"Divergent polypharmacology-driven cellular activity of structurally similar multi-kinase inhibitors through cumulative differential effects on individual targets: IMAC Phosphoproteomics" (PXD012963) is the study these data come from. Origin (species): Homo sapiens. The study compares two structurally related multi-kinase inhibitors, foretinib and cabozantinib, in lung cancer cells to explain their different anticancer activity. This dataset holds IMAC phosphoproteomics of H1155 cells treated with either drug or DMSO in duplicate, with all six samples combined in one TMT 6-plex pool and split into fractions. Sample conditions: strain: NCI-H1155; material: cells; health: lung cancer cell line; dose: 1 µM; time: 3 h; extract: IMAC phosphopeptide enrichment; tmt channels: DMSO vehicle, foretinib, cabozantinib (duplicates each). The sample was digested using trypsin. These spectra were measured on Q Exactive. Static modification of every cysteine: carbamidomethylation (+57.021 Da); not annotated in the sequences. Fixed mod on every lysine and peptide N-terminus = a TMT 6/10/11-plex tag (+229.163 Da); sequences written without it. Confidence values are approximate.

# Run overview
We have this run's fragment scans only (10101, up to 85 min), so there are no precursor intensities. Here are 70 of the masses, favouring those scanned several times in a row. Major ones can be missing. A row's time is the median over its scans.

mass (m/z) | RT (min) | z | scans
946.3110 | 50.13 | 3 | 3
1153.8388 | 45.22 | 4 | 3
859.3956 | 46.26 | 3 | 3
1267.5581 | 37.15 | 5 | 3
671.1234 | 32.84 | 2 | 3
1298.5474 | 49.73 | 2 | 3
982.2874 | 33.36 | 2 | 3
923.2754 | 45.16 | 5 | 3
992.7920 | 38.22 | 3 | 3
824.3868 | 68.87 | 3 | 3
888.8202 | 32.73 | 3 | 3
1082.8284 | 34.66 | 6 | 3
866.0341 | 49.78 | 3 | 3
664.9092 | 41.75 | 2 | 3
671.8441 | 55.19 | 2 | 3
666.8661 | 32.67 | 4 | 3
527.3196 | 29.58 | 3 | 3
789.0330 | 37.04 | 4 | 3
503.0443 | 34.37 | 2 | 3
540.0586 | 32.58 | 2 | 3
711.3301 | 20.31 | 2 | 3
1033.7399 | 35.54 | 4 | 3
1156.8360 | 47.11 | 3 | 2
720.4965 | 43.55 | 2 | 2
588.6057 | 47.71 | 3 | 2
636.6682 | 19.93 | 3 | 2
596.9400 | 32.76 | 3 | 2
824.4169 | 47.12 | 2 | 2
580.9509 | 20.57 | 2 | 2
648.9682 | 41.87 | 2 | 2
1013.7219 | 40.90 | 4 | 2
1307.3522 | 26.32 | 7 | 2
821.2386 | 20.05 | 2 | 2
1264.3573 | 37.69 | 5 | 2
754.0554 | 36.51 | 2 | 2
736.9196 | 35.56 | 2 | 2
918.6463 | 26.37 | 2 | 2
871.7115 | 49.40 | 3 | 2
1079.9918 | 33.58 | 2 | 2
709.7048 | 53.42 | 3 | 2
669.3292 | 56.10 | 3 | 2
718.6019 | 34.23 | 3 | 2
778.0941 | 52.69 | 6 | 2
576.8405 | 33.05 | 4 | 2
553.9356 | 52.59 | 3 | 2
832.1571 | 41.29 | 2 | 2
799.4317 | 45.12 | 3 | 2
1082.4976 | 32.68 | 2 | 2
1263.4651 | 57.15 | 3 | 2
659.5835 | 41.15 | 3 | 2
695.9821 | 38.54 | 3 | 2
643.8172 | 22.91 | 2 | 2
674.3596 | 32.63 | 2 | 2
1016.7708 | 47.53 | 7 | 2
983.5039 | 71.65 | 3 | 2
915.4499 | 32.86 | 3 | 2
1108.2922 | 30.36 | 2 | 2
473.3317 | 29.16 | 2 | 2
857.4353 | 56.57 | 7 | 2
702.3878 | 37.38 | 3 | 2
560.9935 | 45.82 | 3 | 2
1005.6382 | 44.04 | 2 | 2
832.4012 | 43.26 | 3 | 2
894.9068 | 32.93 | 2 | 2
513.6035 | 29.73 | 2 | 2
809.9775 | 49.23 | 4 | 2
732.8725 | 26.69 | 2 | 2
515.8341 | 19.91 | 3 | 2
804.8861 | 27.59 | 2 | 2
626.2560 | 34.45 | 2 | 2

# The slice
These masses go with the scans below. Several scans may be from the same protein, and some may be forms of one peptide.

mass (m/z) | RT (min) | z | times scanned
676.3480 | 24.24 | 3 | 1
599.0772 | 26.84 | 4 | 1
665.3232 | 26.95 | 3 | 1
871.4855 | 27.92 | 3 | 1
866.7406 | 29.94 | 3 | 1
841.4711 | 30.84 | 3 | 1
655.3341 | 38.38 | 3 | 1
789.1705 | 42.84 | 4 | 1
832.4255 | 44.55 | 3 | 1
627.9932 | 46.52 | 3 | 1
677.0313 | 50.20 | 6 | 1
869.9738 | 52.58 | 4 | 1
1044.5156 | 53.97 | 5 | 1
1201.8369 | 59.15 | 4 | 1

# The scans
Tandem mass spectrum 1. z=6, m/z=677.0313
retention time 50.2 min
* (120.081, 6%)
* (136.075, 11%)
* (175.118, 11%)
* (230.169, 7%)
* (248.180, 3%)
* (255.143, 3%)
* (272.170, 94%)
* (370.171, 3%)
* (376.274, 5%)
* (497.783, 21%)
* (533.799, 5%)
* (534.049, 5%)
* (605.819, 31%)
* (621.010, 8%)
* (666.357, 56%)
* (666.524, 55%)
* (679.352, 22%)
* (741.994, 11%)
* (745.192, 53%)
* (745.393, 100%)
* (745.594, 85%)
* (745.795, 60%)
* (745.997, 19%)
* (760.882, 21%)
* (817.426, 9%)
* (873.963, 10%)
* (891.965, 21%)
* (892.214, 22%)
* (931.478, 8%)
Sequence: EKYDTDFYILDKYPLAVRPFYTM(ox)PDPR
Certainty: probable, 90%
Protein: Aspartate--tRNA ligase, cytoplasmic (DARS1, P14868)
Peaks accounted for: 272.17 y2, 666.36 p-CH4SO^6, 666.52 p-CH4SO^6 M+1, 605.82 b6^2, 679.35 b7^2, 760.88 b8^2, 497.78 b4^2, 175.12 y1, 136.08 immonium Y, 873.96 b10^2, 817.43 b9^2, 931.48 b11^2, 230.17 whole tag, 120.08 immonium F, 255.14 y2-NH3, 370.17 y3-NH3

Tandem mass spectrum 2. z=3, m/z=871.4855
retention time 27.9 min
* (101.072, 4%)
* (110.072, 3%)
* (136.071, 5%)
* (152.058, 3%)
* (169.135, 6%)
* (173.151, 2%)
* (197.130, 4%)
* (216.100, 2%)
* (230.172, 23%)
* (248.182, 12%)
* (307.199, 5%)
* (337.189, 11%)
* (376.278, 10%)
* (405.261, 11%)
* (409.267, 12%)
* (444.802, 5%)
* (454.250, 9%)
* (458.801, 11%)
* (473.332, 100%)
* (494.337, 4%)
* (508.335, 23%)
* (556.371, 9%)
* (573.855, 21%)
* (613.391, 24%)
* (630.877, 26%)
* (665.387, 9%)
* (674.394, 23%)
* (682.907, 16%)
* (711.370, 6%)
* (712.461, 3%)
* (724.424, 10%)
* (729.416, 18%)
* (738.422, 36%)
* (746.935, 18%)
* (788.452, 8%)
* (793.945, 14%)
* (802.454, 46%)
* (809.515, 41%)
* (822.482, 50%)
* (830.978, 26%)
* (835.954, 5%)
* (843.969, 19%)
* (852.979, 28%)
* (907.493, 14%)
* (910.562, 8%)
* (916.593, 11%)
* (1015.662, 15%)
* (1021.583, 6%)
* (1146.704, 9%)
Sequence: KTEVVMNSQQTPVGT(ph)PK picked at isotope +1
Certainty: secure, 99%
Protein: Paralemmin-1 (PALM, O75781)
Peaks accounted for: 473.33 y2, 802.45 b10^2, 809.52 y6-H3PO4, 738.42 b9^2, 852.98 b11^2, 630.88 b7^2, 613.39 y4-H3PO4, 508.34 b5^2, 674.39 b8^2, 230.17 whole tag, 573.86 b6^2, 843.97 b11-H2O^2, 729.42 b9-H2O^2, 1015.66 b5, 907.49 y6, 793.95 b10-NH3^2, 409.27 b3^2, 458.80 b4^2, 916.59 b4, 405.26 y6-H3PO4^2, 376.28 y1, 454.25 y6^2, 1146.70 b6, 556.37 y3-H3PO4, 665.39 b8-H2O^2, 910.56 y7-H3PO4, 169.14 int. PV-CO, 711.37 y4, 307.20 y4-H3PO4^2, 197.13 int. PV, 101.07 immonium Q, 712.46 y5-H3PO4, 216.10 int. SQ

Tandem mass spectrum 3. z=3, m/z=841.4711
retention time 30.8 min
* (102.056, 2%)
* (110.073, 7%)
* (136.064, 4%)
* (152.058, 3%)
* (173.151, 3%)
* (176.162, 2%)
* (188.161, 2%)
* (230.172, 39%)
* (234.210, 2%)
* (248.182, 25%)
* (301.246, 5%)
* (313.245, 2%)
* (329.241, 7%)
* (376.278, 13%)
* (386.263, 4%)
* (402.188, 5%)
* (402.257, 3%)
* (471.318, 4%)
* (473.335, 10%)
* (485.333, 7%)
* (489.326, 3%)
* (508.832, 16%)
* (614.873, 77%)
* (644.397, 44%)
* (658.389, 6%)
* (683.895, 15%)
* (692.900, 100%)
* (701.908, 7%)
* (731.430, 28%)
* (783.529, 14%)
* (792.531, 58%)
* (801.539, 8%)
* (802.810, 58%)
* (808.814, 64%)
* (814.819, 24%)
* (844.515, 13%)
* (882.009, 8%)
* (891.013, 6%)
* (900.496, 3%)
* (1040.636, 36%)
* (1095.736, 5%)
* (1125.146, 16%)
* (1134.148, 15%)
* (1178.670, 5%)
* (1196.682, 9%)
Sequence: VGVSSKPDSS(ph)PVLSPGNK
Certainty: secure, 98%
Protein: Misshapen-like kinase 1 (MINK1, Q8N4C8)
Peaks accounted for: 692.90 b10-H3PO4^2, 614.87 b8^2, 808.81 p-H3PO4^3, 644.40 y4, 230.17 whole tag, 1040.64 y8, 731.43 y5, 508.83 b6^2, 844.52 y6, 376.28 y1, 1196.68 y10-H3PO4, 329.24 b1, 485.33 b3, 658.39 b9^2, 891.01 b14-H3PO4^2, 301.25 a1, 386.26 b2

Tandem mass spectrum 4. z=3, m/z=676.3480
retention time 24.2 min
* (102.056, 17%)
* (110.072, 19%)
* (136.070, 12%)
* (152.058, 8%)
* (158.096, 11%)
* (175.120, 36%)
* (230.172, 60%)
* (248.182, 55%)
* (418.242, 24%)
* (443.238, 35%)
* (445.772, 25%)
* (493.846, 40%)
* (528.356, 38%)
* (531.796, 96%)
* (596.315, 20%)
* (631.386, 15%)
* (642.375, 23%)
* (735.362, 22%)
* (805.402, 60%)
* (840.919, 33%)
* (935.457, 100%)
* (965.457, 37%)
Sequence: VYRIEGDETSTEAATR
Certainty: probable, 90%
Protein: DNA-directed RNA polymerases I, II, and III subunit RPABC3 (POLR2H, P52434)
Peaks accounted for: 531.80 b7^2, 230.17 whole tag, 805.40 b12^2, 965.46 y9, 175.12 y1, 840.92 b13^2, 445.77 b5^2, 418.24 y4, 735.36 y7, 596.32 b8^2, 102.06 immonium E, 631.39 b3-NH3, 158.10 y1-NH3

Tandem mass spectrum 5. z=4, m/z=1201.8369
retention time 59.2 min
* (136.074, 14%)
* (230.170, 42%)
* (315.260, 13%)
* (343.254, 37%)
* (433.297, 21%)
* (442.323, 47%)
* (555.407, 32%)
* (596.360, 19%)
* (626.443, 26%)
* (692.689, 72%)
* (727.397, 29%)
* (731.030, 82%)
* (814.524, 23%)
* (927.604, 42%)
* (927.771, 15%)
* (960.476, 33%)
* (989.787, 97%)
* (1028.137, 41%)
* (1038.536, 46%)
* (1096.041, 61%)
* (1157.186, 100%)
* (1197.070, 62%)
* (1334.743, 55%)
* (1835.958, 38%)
Sequence: LVIASTLYEDGTLDDGEYNPTDDRPSRADQFEYVMYGK picked at isotope +2
Certainty: favoured, 75%
Lower-ranked matches: LVIASTLYEDGTLDDGEYN(deam)PTDDRPSRADQFEYVMYGK picked at isotope +1 [outside chance, 15%]
The 1 Da shift has two readings: isotope or deamidation.
Protein: DNA-directed RNA polymerases I, II, and III subunit RPABC3 (POLR2H, P52434)
Peaks accounted for under the best match: 989.79 y23^3, 731.03 y16^3, 692.69 y15^3, 1197.07 p-NH3^4, 1096.04 y16^2, 1334.74 b10, 442.32 b2, 1038.54 y15^2, 230.17 whole tag, 927.60 b7, 1028.14 y24^3, 1835.96 b15, 343.25 b1, 960.48 y14^2, 555.41 b3, 727.40 y4, 626.44 b4, 814.52 b6, 433.30 y2, 596.36 y3, 927.77 y21^3, 136.07 immonium Y, 315.26 a1

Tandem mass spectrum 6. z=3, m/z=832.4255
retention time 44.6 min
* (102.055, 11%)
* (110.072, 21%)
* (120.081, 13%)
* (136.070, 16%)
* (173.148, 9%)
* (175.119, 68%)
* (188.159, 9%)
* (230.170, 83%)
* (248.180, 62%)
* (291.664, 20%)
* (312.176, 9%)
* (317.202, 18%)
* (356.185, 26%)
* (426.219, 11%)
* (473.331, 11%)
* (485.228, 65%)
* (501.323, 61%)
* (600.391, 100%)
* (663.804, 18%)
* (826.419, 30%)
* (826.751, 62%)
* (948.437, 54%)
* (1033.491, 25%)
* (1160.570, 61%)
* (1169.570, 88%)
Sequence: SLAVPTIEELEDEEERNHR
Certainty: secure, 99%
Protein: U3 small nucleolar RNA-associated protein 14 homolog A (UTP14A, Q9BVJ6)
Peaks accounted for: 600.39 b4, 230.17 whole tag, 175.12 y1, 485.23 y7^2, 826.75 p-NH3^3, 501.32 b3, 948.44 y15^2, 826.42 p-H2O^3, 356.19 y5^2, 1033.49 y17^2, 110.07 immonium H, 291.66 y4^2, 317.20 b1, 663.80 y10^2, 102.06 immonium E, 473.33 a3, 426.22 y3, 312.18 y2

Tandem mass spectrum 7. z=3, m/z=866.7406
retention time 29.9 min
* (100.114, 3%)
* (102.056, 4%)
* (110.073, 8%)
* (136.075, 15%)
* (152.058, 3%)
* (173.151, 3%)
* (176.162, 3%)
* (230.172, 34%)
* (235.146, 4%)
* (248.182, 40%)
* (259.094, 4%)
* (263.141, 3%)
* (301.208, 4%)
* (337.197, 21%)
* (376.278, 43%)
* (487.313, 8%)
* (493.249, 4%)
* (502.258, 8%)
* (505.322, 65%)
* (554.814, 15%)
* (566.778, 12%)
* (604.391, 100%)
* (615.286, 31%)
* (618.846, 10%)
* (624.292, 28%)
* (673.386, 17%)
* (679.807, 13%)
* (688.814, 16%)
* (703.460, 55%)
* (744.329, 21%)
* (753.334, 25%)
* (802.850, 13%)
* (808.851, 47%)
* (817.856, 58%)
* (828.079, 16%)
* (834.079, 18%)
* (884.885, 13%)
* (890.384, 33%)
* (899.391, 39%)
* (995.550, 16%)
Sequence: RTADSSSS(ph)EDEEEYVVEK
Certainty: outside chance, 35%
Lower-ranked matches: RTADSS(ph)SSEDEEEYVVEK [outside chance, 25%]; RTADSSS(ph)SEDEEEYVVEK [outside chance, 25%]; RTADS(ph)SSSEDEEEYVVEK [outside chance, 15%]
These differ only in where the modification sits.
Protein: Chromobox protein homolog 5 (CBX5, P45973)
Peaks accounted for under the best match: 604.39 y3, 505.32 y2, 817.86 b13-H3PO4^2, 703.46 y4, 376.28 y1, 899.39 b14-H3PO4^2, 230.17 whole tag, 624.29 b10-H3PO4^2, 753.33 b12-H3PO4^2, 337.20 b4^2, 834.08 p-H3PO4^3, 673.39 b4, 688.81 b11-H3PO4^2, 136.08 immonium Y, 566.78 b9-H3PO4^2, 502.26 b8-H3PO4^2, 487.31 y2-H2O, 235.15 int. YV-CO, 259.09 int. EE, 102.06 immonium E, 263.14 int. YV

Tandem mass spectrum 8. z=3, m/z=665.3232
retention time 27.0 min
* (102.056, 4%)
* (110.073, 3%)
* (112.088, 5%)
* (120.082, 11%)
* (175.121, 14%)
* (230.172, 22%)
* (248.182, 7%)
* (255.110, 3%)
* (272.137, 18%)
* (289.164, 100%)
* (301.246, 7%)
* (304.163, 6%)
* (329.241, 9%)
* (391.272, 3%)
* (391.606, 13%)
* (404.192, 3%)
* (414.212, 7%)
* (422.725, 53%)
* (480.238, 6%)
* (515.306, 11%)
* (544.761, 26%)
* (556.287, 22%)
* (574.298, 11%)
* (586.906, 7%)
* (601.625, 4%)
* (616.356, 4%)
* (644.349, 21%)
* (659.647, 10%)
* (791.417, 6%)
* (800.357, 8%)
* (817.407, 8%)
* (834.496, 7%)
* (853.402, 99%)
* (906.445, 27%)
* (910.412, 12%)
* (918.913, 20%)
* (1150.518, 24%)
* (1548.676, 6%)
Sequence: VGEEFDEDNRGLDNR
Certainty: secure, 99%
Protein: Retinoid-binding protein 7 (RBP7, Q96R05)
Peaks accounted for: 289.16 y2, 853.40 b13^2, 422.73 y7^2, 906.45 b6, 544.76 y9^2, 1150.52 b8, 556.29 y5-H2O, 230.17 whole tag, 644.35 b4, 272.14 y2-NH3, 175.12 y1, 120.08 immonium F, 574.30 y5, 515.31 b3, 659.65 p-NH3^3, 329.24 b1, 414.21 y7-NH3^2, 301.25 a1, 480.24 y8^2, 791.42 b5, 112.09 immonium R-NH3, 102.06 immonium E, 616.36 a4, 404.19 y3

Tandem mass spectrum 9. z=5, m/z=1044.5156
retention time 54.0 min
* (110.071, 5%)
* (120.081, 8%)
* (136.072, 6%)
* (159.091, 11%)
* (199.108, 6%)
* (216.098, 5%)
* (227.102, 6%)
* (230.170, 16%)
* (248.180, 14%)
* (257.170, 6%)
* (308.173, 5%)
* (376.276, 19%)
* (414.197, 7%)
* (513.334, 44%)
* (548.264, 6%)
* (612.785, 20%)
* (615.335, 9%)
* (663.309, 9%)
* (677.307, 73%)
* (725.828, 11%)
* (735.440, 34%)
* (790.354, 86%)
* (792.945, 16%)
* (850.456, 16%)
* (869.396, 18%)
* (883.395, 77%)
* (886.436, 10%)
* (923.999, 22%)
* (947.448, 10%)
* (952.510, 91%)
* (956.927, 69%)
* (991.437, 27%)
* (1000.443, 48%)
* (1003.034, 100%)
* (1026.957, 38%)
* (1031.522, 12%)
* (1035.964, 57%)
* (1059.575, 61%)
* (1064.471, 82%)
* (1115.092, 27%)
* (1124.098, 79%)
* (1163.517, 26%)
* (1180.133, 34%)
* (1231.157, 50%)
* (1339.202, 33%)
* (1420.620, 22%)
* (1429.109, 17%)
Sequence: RNDSYTEEEPEWFSAGPTSQSETIELTGFDDKILEEDHK picked at isotope +1
Certainty: probable, 95%
Protein: Eukaryotic translation initiation factor 4E transporter (EIF4ENIF1, Q9NRA8)
Peaks accounted for: 1003.03 y13^2, 952.51 y12^2, 790.35 b11^2, 1064.47 b16^2, 1124.10 y15^2, 883.40 b12^2, 677.31 b9^2, 956.93 b13^2, 1059.58 y14^2, 1035.96 b15^2, 1231.16 y17^2, 1000.44 b14^2, 513.33 y2, 1026.96 b15-H2O^2, 735.44 y8^2, 1339.20 y19^2, 991.44 b14-H2O^2, 1115.09 y15-H2O^2, 1163.52 b18^2, 924.00 y11^2, 1420.62 b23-H2O^2, 612.79 b8^2, 376.28 y1, 850.46 y10^2, 792.95 y9^2, 230.17 whole tag, 159.09 immonium W, 725.83 b10^2, 886.44 y5, 615.34 b3, 120.08 immonium F, 414.20 int. PTSQ, 548.26 b7^2, 227.10 int. EP, 257.17 y2^2, 199.11 int. PT, 216.10 int. SQ, 308.17 b3^2, 110.07 immonium H

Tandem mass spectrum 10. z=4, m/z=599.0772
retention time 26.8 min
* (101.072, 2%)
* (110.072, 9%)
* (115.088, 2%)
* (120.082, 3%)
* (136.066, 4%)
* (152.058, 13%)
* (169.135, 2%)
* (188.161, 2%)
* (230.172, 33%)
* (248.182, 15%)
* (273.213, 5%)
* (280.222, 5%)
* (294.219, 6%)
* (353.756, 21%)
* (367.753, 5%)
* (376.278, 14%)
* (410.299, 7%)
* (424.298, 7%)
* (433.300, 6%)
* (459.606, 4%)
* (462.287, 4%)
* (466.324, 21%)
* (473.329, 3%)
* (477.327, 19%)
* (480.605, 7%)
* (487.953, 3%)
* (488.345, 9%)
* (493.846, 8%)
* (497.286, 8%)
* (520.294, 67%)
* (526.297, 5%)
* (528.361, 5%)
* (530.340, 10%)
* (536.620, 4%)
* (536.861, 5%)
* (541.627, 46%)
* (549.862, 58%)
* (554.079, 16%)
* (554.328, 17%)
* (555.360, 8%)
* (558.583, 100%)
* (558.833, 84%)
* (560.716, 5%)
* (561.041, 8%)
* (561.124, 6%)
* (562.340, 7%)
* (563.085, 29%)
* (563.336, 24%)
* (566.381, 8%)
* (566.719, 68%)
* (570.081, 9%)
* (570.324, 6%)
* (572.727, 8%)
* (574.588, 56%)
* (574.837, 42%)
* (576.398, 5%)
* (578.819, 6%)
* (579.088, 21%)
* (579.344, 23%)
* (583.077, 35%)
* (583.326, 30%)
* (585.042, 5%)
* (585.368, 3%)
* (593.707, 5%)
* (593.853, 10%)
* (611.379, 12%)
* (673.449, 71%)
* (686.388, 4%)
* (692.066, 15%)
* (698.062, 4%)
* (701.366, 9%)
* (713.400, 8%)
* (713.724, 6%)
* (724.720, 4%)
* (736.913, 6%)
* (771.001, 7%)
Sequence: KFLM(ox)ECRNS(ph)PVTK
Certainty: secure, 99%
Protein: Eukaryotic translation initiation factor 4E-binding protein 1 (EIF4EBP1, Q13541)
Peaks accounted for: 673.45 y4, 574.59 p-H3PO4^4, 574.84 p-H3PO4^4 M+1, 583.08 p-CH4SO^4, 230.17 whole tag, 583.33 p-CH4SO^4 M+1, 477.33 y2, 376.28 y1, 424.30 b3^2, 562.34 b5^2, 480.61 b7^3, 294.22 b1^2, 576.40 y3, 367.75 b2^2, 120.08 immonium F

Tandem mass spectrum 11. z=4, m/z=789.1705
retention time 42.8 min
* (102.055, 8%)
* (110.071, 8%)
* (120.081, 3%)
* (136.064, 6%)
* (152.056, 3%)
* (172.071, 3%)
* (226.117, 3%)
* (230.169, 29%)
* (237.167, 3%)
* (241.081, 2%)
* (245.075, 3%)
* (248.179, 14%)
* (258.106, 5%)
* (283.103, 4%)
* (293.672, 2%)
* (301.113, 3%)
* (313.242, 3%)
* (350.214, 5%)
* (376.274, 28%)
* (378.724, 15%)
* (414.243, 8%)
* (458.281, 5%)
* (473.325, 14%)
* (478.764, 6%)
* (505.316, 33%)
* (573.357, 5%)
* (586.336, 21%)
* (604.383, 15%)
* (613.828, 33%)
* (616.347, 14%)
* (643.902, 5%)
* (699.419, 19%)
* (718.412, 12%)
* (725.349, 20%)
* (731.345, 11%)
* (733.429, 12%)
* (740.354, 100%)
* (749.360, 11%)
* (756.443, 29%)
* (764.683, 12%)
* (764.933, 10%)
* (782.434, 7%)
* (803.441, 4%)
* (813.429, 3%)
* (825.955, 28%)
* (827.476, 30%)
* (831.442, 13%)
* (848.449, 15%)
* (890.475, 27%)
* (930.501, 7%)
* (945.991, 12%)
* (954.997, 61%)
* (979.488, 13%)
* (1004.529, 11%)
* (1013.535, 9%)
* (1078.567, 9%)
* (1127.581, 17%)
Sequence: NELLQKYKS(ph)LCM(ox)FEIPK
Certainty: uncertain, 45%
Lower-ranked matches: NELLQKY(ph)KSLCM(ox)FEIPK [outside chance, 10%]; something else [uncertain, 45%]
These differ only in where the modification sits.
Protein: Mediator of RNA polymerase II transcription subunit 9 (MED9, Q9NWA0), if the peptide is right
Peaks accounted for under the best match: 827.48 b5, 230.17 whole tag, 376.27 y1, 586.34 b3, 699.42 b4, 473.33 y2, 764.68 p-H3PO4^4, 764.93 p-H3PO4^4 M+1, 102.06 immonium E, 237.17 y2^2, 120.08 immonium F

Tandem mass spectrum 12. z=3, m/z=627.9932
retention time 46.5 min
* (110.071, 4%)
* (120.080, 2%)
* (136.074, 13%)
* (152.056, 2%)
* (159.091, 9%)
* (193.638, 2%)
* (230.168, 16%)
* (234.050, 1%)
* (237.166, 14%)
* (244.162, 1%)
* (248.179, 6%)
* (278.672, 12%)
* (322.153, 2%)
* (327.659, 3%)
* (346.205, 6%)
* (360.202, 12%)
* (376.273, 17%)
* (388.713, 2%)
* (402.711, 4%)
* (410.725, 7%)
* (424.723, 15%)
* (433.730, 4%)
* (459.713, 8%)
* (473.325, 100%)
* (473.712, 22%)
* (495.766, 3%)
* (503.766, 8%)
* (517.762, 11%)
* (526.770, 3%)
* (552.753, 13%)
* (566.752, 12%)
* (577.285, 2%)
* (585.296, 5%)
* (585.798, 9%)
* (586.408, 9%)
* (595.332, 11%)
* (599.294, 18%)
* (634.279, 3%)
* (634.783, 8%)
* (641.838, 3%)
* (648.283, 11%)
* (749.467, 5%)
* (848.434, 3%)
Sequence: RTS(ph)YEWYIPK picked at isotope +1
Certainty: probable, 90%
Lower-ranked matches: RT(ph)SYEWYIPK picked at isotope +1 [outside chance, 10%]
These differ only in where the modification sits.
Protein: Trafficking protein particle complex subunit 11 (TRAPPC11, Q7Z392)
Peaks accounted for under the best match: 473.33 y2, 473.71 b5^2, 599.29 b7-H3PO4^2, 376.27 y1, 230.17 whole tag, 424.72 b5-H3PO4^2, 237.17 y2^2, 136.07 immonium Y, 278.67 b3-H3PO4^2, 566.75 b6^2, 360.20 b4-H3PO4^2, 648.28 b7^2, 517.76 b6-H3PO4^2, 159.09 immonium W, 586.41 y3, 749.47 y4, 327.66 b3^2, 848.43 b5-H3PO4, 193.64 b1^2, 244.16 b2^2

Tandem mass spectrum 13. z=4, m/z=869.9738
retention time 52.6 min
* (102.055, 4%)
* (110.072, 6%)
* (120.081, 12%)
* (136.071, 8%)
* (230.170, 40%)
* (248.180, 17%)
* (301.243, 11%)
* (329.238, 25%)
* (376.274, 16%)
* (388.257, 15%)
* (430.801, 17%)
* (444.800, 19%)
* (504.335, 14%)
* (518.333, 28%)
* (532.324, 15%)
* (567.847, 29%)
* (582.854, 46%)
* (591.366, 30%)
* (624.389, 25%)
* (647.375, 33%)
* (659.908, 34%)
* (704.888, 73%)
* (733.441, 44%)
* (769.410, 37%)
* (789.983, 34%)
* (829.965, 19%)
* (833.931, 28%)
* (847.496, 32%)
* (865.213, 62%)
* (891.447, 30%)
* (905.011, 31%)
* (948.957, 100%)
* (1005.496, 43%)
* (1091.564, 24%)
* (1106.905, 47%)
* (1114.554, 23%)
Sequence: KTSLFEEDEEDDLFAIAKDSQK picked at isotope +2
Certainty: secure, 99%
Protein: WASH complex subunit 2A (WASHC2A, Q641Q2)
Peaks accounted for: 948.96 b12^2, 704.89 b8^2, 865.21 p-NH3^4, 582.85 b6^2, 733.44 y9^2, 1005.50 b13^2, 230.17 whole tag, 769.41 b9^2, 789.98 y10^2, 659.91 y8^2, 647.38 b7^2, 847.50 y11^2, 905.01 y12^2, 891.45 b11^2, 591.37 y3, 567.85 y6^2, 833.93 b10^2, 518.33 b5^2, 624.39 y7^2, 1091.56 y15^2, 1114.55 b15^2, 444.80 b4^2, 376.27 y1, 532.32 y5^2, 388.26 b3^2, 504.34 y2, 120.08 immonium F, 102.06 immonium E

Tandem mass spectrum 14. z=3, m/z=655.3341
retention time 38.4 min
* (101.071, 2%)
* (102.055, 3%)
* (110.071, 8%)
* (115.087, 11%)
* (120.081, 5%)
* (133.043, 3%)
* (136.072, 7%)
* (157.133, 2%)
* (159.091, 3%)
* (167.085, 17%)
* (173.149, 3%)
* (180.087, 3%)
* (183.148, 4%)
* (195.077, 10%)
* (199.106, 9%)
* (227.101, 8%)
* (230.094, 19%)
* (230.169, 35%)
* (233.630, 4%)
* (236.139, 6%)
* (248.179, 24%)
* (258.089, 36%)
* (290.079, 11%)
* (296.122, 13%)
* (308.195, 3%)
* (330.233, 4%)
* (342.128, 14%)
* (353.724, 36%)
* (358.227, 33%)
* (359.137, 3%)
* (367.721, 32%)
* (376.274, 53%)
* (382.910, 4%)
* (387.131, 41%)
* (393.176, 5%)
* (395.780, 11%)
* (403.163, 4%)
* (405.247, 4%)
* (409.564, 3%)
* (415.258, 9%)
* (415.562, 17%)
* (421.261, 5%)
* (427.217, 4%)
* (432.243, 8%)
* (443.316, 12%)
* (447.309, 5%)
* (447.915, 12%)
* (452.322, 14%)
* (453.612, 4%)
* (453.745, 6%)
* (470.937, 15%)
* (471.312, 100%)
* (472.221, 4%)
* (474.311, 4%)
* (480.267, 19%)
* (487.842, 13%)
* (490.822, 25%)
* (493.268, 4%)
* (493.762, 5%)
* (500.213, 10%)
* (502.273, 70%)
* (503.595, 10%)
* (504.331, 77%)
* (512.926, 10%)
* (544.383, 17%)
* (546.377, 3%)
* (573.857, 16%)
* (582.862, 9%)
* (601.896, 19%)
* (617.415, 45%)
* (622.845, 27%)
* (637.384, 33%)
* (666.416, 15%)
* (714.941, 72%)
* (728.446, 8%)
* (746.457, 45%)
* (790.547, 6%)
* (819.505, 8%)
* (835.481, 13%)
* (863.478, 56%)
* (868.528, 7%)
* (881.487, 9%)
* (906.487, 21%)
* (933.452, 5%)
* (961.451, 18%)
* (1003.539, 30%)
Sequence: QLPS(ph)PEPCEIQK
Certainty: secure, 99%
Protein: Deubiquitinase MYSM1 (MYSM1, Q5VVJ2)
Peaks accounted for: 471.31 b2, 504.33 y2, 502.27 y6^2, 863.48 b6-H3PO4, 376.27 y1, 746.46 y4, 617.42 y3, 387.13 int. EPC, 258.09 int. PC, 230.17 whole tag, 358.23 b1, 637.38 b4-H3PO4, 1003.54 y6, 906.49 y5, 230.09 int. PC-CO, 961.45 b6, 443.32 a2, 290.08 int. CE, 500.21 int. PCEI, 199.11 int. PE-CO, 227.10 int. PE, 728.45 y4-H2O, 453.75 y5^2, 493.76 y6-NH3^2, 330.23 a1, 493.27 y6-H2O^2, 403.16 int. CEI, 102.06 immonium E, 133.04 immonium C(cam), 101.07 immonium Q

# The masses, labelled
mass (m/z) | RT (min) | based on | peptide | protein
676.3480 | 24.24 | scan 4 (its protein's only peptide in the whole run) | VYRIEGDETSTEAATR | POLR2H (rests on one peptide)
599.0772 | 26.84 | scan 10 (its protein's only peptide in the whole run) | KFLM(ox)ECRNS(ph)PVTK | EIF4EBP1 (rests on one peptide)
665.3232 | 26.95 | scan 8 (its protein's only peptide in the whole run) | VGEEFDEDNRGLDNR | RBP7 (rests on one peptide)
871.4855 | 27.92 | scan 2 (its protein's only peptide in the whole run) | KTEVVMNSQQTPVGT(ph)PK picked at isotope +1 | PALM (rests on one peptide)
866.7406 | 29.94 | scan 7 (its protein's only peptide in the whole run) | RTADSSSS(ph)EDEEEYVVEK (site uncertain) | CBX5 (rests on one peptide)
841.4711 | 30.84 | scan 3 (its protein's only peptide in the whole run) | VGVSSKPDSS(ph)PVLSPGNK | MINK1 (rests on one peptide)
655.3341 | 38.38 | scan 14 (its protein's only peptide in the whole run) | QLPS(ph)PEPCEIQK | MYSM1 (rests on one peptide)
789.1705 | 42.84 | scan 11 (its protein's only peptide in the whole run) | NELLQKYKS(ph)LCM(ox)FEIPK (only a guess) | MED9, if the peptide is right (rests on one peptide)
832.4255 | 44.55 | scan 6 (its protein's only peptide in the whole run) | SLAVPTIEELEDEEERNHR | UTP14A (rests on one peptide)
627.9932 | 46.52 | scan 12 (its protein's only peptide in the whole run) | RTS(ph)YEWYIPK picked at isotope +1 (site uncertain) | TRAPPC11 (rests on one peptide)
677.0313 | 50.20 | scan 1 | EKYDTDFYILDKYPLAVRPFYTM(ox)PDPR | DARS1
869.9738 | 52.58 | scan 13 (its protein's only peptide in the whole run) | KTSLFEEDEEDDLFAIAKDSQK picked at isotope +2 | WASHC2A (rests on one peptide)
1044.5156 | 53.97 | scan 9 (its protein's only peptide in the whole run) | RNDSYTEEEPEWFSAGPTSQSETIELTGFDDKILEEDHK picked at isotope +1 | EIF4ENIF1 (rests on one peptide)
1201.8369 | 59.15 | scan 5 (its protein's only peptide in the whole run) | LVIASTLYEDGTLDDGEYNPTDDRPSRADQFEYVMYGK picked at isotope +2 (uncertain) | POLR2H (rests on one peptide)

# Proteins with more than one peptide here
- Scans 4 and 5: 2 peptides of DNA-directed RNA polymerases I, II, and III subunit RPABC3 (POLR2H, P52434). These scans cover residues 58-111 of its 150 residues.